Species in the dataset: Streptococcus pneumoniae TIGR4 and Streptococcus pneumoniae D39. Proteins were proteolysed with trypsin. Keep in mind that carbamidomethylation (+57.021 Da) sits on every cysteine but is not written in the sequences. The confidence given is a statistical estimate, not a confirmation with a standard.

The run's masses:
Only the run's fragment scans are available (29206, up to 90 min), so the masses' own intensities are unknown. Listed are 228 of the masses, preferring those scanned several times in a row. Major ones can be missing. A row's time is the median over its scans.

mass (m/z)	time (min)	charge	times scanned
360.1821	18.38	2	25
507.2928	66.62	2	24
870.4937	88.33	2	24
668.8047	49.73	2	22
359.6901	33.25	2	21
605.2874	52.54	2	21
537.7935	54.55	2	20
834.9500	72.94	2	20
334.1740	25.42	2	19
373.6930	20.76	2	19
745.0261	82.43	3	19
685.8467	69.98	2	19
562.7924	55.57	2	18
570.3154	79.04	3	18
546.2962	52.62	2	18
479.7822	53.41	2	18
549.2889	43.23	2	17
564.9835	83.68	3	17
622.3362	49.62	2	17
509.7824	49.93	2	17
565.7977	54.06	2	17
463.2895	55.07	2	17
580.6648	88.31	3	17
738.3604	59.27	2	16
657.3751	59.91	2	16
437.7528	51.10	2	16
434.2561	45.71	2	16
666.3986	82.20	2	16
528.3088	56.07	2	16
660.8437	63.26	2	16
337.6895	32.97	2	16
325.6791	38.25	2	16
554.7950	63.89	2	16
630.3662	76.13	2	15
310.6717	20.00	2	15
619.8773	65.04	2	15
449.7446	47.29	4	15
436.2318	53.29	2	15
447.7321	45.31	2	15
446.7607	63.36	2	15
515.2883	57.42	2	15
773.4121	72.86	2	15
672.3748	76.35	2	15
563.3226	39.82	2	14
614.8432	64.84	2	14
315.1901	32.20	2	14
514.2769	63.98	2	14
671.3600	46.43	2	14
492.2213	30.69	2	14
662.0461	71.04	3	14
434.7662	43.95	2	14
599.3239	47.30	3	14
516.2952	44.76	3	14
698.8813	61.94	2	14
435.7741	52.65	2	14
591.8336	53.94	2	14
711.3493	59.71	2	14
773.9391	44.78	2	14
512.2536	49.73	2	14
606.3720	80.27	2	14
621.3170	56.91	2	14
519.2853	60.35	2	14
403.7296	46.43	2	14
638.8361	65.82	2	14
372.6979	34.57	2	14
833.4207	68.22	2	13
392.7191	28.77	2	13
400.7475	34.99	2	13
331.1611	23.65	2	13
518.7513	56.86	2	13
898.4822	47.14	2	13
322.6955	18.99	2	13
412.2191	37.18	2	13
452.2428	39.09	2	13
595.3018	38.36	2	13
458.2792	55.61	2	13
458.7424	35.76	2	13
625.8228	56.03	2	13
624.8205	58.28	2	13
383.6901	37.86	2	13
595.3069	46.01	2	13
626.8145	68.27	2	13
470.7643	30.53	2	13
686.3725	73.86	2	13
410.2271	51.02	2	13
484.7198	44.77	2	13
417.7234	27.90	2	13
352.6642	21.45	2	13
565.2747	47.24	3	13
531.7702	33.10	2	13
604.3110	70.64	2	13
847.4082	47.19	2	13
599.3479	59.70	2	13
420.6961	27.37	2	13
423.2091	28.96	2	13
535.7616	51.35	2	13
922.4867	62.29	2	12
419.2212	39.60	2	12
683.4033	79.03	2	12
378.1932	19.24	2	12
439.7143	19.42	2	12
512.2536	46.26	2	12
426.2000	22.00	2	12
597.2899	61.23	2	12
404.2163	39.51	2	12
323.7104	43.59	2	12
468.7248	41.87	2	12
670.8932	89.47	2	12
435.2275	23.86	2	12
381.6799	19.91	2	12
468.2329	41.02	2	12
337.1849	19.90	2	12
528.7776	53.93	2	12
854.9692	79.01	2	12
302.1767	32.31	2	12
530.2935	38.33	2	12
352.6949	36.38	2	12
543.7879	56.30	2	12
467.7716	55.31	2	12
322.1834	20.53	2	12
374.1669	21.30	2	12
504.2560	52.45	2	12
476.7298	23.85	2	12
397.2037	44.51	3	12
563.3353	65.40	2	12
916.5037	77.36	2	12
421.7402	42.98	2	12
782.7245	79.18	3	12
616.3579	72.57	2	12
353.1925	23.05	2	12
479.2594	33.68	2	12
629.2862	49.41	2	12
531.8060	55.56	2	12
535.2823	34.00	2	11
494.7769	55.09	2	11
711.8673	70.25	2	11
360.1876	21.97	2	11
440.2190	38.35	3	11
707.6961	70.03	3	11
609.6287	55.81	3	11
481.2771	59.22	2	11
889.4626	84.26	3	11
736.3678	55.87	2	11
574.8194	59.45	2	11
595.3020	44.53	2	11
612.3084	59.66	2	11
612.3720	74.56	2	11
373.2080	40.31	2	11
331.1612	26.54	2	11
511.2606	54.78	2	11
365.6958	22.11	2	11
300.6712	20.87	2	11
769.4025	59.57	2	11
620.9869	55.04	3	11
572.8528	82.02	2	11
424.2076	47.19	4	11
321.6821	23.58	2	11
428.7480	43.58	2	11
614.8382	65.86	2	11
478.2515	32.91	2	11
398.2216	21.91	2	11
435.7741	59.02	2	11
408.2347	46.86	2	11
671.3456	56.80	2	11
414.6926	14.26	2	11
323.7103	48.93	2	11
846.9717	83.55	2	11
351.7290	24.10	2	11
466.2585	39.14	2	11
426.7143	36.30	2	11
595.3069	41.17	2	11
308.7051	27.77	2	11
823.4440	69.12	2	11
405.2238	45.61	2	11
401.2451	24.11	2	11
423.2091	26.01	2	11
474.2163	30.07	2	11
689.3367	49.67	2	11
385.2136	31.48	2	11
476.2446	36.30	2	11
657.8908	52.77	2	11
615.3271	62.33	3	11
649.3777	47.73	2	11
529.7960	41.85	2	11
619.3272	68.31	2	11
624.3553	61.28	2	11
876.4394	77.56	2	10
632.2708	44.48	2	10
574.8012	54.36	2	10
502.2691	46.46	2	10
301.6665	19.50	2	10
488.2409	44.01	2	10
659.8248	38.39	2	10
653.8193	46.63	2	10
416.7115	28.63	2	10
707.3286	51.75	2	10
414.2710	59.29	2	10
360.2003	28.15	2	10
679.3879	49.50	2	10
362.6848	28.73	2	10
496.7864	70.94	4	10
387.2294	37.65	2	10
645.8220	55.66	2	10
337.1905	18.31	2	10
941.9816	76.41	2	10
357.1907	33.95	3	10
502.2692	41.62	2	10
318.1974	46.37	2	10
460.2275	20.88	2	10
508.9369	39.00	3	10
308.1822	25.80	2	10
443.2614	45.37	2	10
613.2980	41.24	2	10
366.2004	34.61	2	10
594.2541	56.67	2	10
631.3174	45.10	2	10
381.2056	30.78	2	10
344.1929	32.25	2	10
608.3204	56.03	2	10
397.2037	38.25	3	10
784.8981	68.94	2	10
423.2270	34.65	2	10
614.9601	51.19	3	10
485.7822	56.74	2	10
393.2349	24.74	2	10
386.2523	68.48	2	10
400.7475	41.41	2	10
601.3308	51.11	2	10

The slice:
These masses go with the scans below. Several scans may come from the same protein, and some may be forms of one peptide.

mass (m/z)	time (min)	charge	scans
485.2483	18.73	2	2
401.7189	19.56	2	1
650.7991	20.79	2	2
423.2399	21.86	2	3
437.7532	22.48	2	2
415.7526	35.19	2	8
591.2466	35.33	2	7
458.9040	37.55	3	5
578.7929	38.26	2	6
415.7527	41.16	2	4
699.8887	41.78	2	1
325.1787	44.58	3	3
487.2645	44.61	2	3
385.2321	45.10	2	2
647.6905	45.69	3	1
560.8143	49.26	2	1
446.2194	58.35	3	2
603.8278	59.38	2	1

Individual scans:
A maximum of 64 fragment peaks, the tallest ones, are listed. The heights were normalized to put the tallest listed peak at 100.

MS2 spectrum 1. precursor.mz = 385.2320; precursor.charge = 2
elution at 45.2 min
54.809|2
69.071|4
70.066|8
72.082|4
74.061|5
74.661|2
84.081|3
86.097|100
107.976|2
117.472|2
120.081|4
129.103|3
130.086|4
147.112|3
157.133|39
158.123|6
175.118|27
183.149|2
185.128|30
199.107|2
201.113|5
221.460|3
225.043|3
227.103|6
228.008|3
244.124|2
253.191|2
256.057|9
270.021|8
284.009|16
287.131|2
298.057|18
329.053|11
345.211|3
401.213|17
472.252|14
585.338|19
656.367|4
Candidate: IALAPER
How sure: weak, 50%
Also possible: IAIAPER - weak, 50%
Leucine and isoleucine cannot be told apart here.
Protein: N-acetylglucosamine-6-phosphate deacetylase (nagA, A0A0H2ZNU1)
Marked peaks for the first candidate:
70.066,immonium P
86.097,immonium L/I
157.133,a_2
175.118,y_1
185.128,b_2
199.107,int. PE-CO
227.103,int. PE
287.131,y_2-NH3
401.213,y_3
472.252,y_4
585.338,y_5
656.367,y_6

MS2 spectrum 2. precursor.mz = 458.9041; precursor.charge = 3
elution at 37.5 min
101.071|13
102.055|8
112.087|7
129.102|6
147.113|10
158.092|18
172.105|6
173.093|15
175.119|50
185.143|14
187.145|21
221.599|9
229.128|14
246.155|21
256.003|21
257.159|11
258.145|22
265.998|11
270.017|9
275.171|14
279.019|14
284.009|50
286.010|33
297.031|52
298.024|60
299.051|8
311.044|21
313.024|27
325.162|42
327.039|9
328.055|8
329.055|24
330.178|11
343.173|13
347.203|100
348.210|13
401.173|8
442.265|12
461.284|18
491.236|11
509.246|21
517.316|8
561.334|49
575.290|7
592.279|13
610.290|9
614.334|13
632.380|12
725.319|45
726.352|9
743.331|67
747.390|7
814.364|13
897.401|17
Candidate: EGRPSTDATLTAR
How sure: very strong, 99%
Also possible: none in contention
Protein: Polyribonucleotide nucleotidyltransferase (pnp, Q97S28)
Marked peaks:
102.055,a_1
112.087,immonium R-NH3
158.092,y_1-NH3
173.093,int. AT
175.119,y_1
229.128,y_2-NH3
246.155,y_2
325.162,b_3-H2O
330.178,y_3-NH3
343.173,b_3
347.203,y_3
509.246,b_5-H2O
561.334,y_5
592.279,b_12-NH3^2+
610.290,b_6-H2O
614.334,y_12-H2O^2+
632.380,y_6
725.319,b_7-H2O
743.331,b_7
747.390,y_7
814.364,b_8
897.401,b_9-H2O

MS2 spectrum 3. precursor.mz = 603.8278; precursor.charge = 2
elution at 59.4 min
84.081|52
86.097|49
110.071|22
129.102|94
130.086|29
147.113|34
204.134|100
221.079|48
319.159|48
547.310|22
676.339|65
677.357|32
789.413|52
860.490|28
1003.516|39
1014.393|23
Candidate: RGGYLELVDGK
How sure: very strong, 99%
Also possible: none in contention
Protein: N-acetylglucosamine-6-phosphate deacetylase (nagA, A0A0H2ZNU1)
Marked peaks:
84.081,immonium K-NH3
86.097,immonium L/I
129.102,y_1-H2O
130.086,y_1-NH3
147.113,y_1
204.134,y_2
319.159,y_3
676.339,b_6
789.413,b_7
1003.516,b_9

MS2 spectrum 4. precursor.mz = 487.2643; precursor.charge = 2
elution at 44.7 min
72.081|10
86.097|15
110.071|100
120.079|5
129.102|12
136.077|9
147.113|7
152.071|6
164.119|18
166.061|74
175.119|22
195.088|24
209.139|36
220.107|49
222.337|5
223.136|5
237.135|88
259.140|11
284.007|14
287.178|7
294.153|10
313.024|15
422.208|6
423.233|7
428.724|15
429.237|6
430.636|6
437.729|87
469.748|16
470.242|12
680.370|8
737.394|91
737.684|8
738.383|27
Candidate: VHGSGLFTR
How sure: very strong, 99%
Also possible: none in contention
Protein: Polyribonucleotide nucleotidyltransferase (pnp, Q97S28)
Marked peaks:
72.081,immonium V
86.097,immonium L/I
110.071,immonium H
120.079,immonium F
175.119,y_1
195.088,int. HG
209.139,a_2
237.135,b_2
259.140,y_2-NH3
294.153,b_3
423.233,y_3
428.724,y_8-H2O^2+
437.729,y_8^2+
680.370,y_6
737.394,y_7

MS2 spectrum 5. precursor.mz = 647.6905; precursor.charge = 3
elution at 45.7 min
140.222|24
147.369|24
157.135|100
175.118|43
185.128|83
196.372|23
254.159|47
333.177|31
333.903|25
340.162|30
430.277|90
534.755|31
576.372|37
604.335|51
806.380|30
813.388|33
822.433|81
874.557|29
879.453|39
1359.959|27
Candidate: ALLPRPPKPEHDEKGEK
How sure: strong, 90%
Also possible: none in contention
Protein: Polyribonucleotide nucleotidyltransferase (pnp, Q97S28)
Marked peaks:
157.135,a_2
185.128,b_2
333.177,y_3
534.755,y_9^2+
822.433,y_14^2+

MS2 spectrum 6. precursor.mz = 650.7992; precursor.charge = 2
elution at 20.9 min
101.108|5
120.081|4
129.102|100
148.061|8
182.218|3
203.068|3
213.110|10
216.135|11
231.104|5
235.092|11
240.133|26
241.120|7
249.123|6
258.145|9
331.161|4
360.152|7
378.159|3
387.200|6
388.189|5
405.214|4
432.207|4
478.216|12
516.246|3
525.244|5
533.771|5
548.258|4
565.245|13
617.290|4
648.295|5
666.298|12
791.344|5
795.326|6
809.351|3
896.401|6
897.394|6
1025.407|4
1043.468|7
Candidate: KEFTETSKDSE
How sure: very strong, 99%
Also possible: none in contention
Protein: Polyribonucleotide nucleotidyltransferase (pnp, Q97S28)
Marked peaks:
101.108,a_1
120.081,immonium F
148.061,y_1
203.068,int. DS
216.135,int. SK
235.092,y_2
240.133,b_2-H2O
241.120,b_2-NH3
249.123,int. FT
258.145,b_2
331.161,int. SKD
387.200,b_3-H2O
388.189,b_3-NH3
405.214,b_3
432.207,int. TSKD
478.216,y_4
525.244,b_9-NH3^2+
565.245,y_5
617.290,b_5-H2O
648.295,y_6-H2O
666.298,y_6
795.326,y_7
896.401,y_8
1043.468,y_9

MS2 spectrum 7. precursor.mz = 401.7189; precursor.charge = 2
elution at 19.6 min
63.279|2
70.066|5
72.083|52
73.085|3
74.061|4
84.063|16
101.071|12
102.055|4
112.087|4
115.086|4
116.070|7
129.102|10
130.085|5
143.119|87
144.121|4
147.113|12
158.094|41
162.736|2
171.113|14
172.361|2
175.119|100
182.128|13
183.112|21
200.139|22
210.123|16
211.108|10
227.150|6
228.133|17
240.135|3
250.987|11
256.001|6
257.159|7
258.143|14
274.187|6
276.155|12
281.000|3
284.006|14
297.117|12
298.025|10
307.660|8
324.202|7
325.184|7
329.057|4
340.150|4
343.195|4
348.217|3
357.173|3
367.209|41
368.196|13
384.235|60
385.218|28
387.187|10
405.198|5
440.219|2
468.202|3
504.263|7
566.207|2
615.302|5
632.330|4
Candidate: AVQVEEK
How sure: very strong, 99%
Also possible: none in contention
Protein: Polyribonucleotide nucleotidyltransferase (pnp, Q97S28)
Marked peaks:
72.083,immonium V
73.085,immonium V iso1
101.071,immonium Q
102.055,immonium E
129.102,y_1-H2O
130.085,y_1-NH3
143.119,a_2
144.121,a_2 iso1
147.113,y_1
171.113,b_2
258.143,y_2-H2O
276.155,y_2
307.660,y_5-H2O^2+
387.187,y_3-H2O
405.198,y_3
504.263,y_4
615.302,y_5-NH3
632.330,y_5

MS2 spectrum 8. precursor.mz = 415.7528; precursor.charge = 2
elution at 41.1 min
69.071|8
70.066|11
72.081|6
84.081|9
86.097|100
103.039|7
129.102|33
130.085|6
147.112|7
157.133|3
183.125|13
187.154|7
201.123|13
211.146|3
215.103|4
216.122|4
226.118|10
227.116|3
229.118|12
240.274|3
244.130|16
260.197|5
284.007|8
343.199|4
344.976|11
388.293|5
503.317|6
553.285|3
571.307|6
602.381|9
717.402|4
Candidate: IDVDKIK
How sure: very strong, 98%
Also possible: none in contention
Protein: Polyribonucleotide nucleotidyltransferase (pnp, Q97S28) (or a close relative)
Marked peaks:
72.081,immonium V
84.081,immonium K-NH3
86.097,immonium L/I
129.102,y_1-H2O
130.085,y_1-NH3
147.112,y_1
201.123,a_2
215.103,int. DV
229.118,b_2
244.130,int. DK
260.197,y_2
343.199,int. VDK
388.293,y_3
503.317,y_4
571.307,b_5
602.381,y_5
717.402,y_6

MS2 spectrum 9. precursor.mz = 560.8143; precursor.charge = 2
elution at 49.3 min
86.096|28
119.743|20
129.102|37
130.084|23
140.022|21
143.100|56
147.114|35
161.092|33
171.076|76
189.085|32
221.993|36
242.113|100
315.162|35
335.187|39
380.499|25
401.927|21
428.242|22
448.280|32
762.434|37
Candidate: STAVSQVISTK
How sure: very strong, 99%
Also possible: none in contention
Protein: Uncharacterized protein (SP_1712, A0A0H2URF3)
Marked peaks:
86.096,immonium L/I
129.102,y_1-H2O
130.084,y_1-NH3
147.114,y_1
161.092,a_2
171.076,b_2-H2O
189.085,b_2
242.113,b_3-H2O
335.187,y_3
448.280,y_4
762.434,y_7

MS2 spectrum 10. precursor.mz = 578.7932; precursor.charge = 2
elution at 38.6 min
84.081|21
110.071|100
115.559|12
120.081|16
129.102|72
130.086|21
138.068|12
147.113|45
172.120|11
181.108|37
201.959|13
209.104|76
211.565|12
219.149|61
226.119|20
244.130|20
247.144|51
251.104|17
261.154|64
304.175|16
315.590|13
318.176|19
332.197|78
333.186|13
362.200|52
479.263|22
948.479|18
Candidate: HAINMVESGAK
How sure: strong, 90%
Also possible: none in contention
Protein: Polyribonucleotide nucleotidyltransferase (pnp, Q97S28)
Marked peaks:
84.081,immonium K-NH3
110.071,immonium H
129.102,y_1-H2O
130.086,y_1-NH3
147.113,y_1
181.108,a_2
209.104,b_2
304.175,b_3-H2O
362.200,y_4
948.479,y_9

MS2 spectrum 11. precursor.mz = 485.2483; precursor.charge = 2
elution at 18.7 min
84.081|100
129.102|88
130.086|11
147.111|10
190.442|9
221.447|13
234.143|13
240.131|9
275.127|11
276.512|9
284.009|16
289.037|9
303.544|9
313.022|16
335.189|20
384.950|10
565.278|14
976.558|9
Against scan 6, this peptide measures about 331.10 Da lighter. Shifted by that mass: scan 6's y_4 to 147.111 (y_1 here), y_5 to 234.143 (y_2 here), y_6 to 335.189 (y_3 here).
Candidate: KEFTETSK
How sure: very strong, 99%
Also possible: none in contention
Protein: Polyribonucleotide nucleotidyltransferase (pnp, Q97S28)
Marked peaks:
84.081,immonium K-NH3
129.102,y_1-H2O
130.086,y_1-NH3
147.111,y_1
234.143,y_2
240.131,b_2-H2O
335.189,y_3
565.278,y_5

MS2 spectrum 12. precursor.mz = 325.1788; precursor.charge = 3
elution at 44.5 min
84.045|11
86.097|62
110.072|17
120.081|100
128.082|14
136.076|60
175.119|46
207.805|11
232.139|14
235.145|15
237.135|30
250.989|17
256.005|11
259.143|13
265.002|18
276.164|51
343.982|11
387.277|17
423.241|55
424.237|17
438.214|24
The same neutral mass as scan 4, at another charge and at about the same time. The peaks in common include that scan's b_2, y_1 and y_3.
Candidate: VHGSGLFTR
How sure: very strong, 99%
Also possible: none in contention
Protein: Polyribonucleotide nucleotidyltransferase (pnp, Q97S28)
Marked peaks:
86.097,immonium L/I
110.072,immonium H
120.081,immonium F
175.119,y_1
237.135,b_2
259.143,y_2-NH3
276.164,y_2
423.241,y_3
438.214,b_5

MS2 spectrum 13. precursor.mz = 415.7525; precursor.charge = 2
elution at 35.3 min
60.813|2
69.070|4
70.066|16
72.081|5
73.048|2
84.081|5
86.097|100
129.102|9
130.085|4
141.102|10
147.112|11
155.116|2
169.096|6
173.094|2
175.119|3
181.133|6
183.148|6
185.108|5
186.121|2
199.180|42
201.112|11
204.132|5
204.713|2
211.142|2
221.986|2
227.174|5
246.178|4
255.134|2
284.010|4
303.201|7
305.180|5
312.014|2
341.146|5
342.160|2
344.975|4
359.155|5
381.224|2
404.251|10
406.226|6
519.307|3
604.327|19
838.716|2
Candidate: IIAETGVK
How sure: very strong, 99%
Also possible: none in contention
Protein: Polyribonucleotide nucleotidyltransferase (pnp, Q97S28)
Marked peaks:
72.081,immonium V
84.081,immonium K-NH3
86.097,immonium L/I
129.102,y_1-H2O
130.085,y_1-NH3
147.112,y_1
199.180,a_2
227.174,b_2
246.178,y_2
303.201,y_3
359.155,int. AETG
404.251,y_4
604.327,y_6

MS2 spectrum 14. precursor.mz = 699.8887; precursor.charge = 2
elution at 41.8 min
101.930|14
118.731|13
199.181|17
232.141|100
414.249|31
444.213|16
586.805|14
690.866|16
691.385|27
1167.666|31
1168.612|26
Candidate: LITEDKVRPDGR
How sure: strong, 90%
Also possible: none in contention
Protein: Polyribonucleotide nucleotidyltransferase (pnp, Q97S28)
Marked peaks:
199.181,a_2
232.141,y_2
414.249,y_7^2+
444.213,y_4
586.805,y_10^2+
691.385,p-NH3^2+

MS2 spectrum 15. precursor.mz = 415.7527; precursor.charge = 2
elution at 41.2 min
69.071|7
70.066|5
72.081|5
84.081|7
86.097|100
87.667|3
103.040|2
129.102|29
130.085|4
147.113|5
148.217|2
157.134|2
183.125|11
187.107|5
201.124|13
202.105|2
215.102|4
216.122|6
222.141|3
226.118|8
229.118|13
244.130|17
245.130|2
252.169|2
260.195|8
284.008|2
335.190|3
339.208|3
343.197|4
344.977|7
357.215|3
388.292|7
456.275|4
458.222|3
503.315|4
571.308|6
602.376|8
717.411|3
The same precursor as scan 8 and at about the same time. Recurring here: that scan's b_2, b_5, y_1, y_2, y_3, y_4, y_5 and y_6.
Candidate: IDVDKIK
How sure: strong, 95%
Also possible: none in contention
Protein: Polyribonucleotide nucleotidyltransferase (pnp, Q97S28) (or a close relative)
Marked peaks:
72.081,immonium V
84.081,immonium K-NH3
86.097,immonium L/I
129.102,y_1-H2O
130.085,y_1-NH3
147.113,y_1
187.107,int. DV-CO
201.124,a_2
215.102,int. DV
229.118,b_2
244.130,int. DK
260.195,y_2
343.197,int. VDK
388.292,y_3
458.222,int. DVDK
503.315,y_4
571.308,b_5
602.376,y_5
717.411,y_6

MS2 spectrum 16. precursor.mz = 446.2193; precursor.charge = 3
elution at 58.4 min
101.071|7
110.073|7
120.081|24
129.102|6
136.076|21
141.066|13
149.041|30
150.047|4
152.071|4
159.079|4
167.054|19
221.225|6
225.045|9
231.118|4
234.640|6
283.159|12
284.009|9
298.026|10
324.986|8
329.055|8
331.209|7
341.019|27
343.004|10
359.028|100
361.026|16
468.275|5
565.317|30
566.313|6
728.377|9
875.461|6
Candidate: ADQFFYPHGVR
How sure: very strong, 99%
Also possible: none in contention
Protein: N-acetylglucosamine-6-phosphate deacetylase (nagA, A0A0H2ZNU1)
Marked peaks:
101.071,immonium Q
110.073,immonium H
120.081,immonium F
136.076,immonium Y
159.079,a_2
234.640,y_4^2+
283.159,y_5^2+
331.209,y_3
468.275,y_4
565.317,y_5
728.377,y_6
875.461,y_7

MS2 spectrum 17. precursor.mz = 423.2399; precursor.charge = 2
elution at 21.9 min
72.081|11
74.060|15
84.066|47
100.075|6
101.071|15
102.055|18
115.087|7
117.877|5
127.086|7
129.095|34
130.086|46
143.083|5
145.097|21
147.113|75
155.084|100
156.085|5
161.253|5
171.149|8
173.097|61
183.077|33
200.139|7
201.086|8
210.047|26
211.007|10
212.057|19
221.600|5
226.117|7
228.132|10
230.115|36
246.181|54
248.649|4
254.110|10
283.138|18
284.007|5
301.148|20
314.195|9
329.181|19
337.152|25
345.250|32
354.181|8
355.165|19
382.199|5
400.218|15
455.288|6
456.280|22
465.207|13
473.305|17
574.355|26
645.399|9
Candidate: EAATQVVK
How sure: very strong, 99%
Also possible: none in contention
Protein: Polyribonucleotide nucleotidyltransferase (pnp, Q97S28)
Marked peaks:
72.081,immonium V
74.060,immonium T
101.071,immonium Q
102.055,a_1
130.086,y_1-NH3
147.113,y_1
183.077,b_2-H2O
201.086,b_2
246.181,y_2
254.110,b_3-H2O
283.138,int. ATQ-H2O
301.148,int. ATQ
314.195,y_6-H2O^2+
329.181,int. TQV
345.250,y_3
355.165,b_4-H2O
400.218,int. ATQV
456.280,y_4-NH3
473.305,y_4
574.355,y_5
645.399,y_6

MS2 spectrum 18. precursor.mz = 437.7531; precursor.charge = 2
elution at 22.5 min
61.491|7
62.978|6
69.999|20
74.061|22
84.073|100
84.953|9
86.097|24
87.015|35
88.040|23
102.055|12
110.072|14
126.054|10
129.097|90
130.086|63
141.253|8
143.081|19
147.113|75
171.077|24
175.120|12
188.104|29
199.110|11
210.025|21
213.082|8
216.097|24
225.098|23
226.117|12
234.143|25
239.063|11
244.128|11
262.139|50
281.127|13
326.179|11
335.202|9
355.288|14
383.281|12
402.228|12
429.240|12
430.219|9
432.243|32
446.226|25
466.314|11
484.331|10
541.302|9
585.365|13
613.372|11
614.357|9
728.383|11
Candidate: RLITEDK
How sure: weak, 45%
Also possible: none in contention
Protein: Polyribonucleotide nucleotidyltransferase (pnp, Q97S28), if the peptide is right
Marked peaks:
74.061,immonium T
86.097,immonium L/I
88.040,immonium D
102.055,immonium E
130.086,y_1-NH3
147.113,y_1
244.128,y_2-H2O
262.139,y_2
355.288,a_3
383.281,b_3
429.240,p-NH3^2+
466.314,b_4-H2O
484.331,b_4
613.372,b_5
728.383,b_6

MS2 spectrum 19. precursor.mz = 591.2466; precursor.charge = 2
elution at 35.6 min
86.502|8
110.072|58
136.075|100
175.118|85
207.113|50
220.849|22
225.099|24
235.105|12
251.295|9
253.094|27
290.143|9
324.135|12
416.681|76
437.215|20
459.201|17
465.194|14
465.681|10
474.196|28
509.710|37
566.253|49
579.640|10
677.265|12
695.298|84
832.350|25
Candidate: YADHEEFDR
How sure: very strong, 99%
Also possible: none in contention
Protein: Polyribonucleotide nucleotidyltransferase (pnp, Q97S28)
Marked peaks:
110.072,immonium H
136.075,immonium Y
175.118,y_1
207.113,a_2
225.099,int. DH-CO
235.105,b_2
253.094,int. DH
290.143,y_2
416.681,y_6^2+
437.215,y_3
465.194,y_7-H2O^2+
465.681,y_7-NH3^2+
474.196,y_7^2+
509.710,y_8^2+
566.253,y_4
695.298,y_5
832.350,y_6

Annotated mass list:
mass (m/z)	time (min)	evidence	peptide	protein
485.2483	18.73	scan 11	KEFTETSK	pnp
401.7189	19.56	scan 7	AVQVEEK	pnp
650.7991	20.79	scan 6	KEFTETSKDSE	pnp
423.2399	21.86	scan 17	EAATQVVK	pnp
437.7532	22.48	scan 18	RLITEDK (only a guess)	pnp, if the peptide is right
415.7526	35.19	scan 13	IIAETGVK	pnp
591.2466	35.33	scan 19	YADHEEFDR	pnp
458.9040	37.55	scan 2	EGRPSTDATLTAR	pnp
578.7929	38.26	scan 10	HAINMVESGAK	pnp
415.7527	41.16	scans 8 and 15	IDVDKIK	pnp (or a close relative)
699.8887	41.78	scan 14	LITEDKVRPDGR	pnp
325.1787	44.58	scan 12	VHGSGLFTR	pnp
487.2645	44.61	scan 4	VHGSGLFTR	pnp
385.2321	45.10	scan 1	IALAPER (I or L uncertain)	nagA
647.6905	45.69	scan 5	ALLPRPPKPEHDEKGEK	pnp
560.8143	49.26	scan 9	STAVSQVISTK	Uncharacterized protein (A0A0H2URF3)
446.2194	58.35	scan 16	ADQFFYPHGVR	nagA
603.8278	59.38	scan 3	RGGYLELVDGK	nagA

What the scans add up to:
- Scans 1, 3 and 16: 3 peptides of N-acetylglucosamine-6-phosphate deacetylase (nagA, A0A0H2ZNU1). These scans cover residues 7-28 and 167-173 of its 383 residues.
- Scans 2, 4, 5, 6, 7, 8, 10, 11, 12, 13, 14, 15, 17 and 19: 12 peptides of Polyribonucleotide nucleotidyltransferase (pnp, Q97S28). These scans cover residues 79-91, 182-192, 255-261, 265-272, 283-291, 311-322, 340-348, 563-569, 582-589, 694-710 and 727-737 of its 737 residues. 1 of the peptides could also come from a close relative. Scan 18 may belong here too.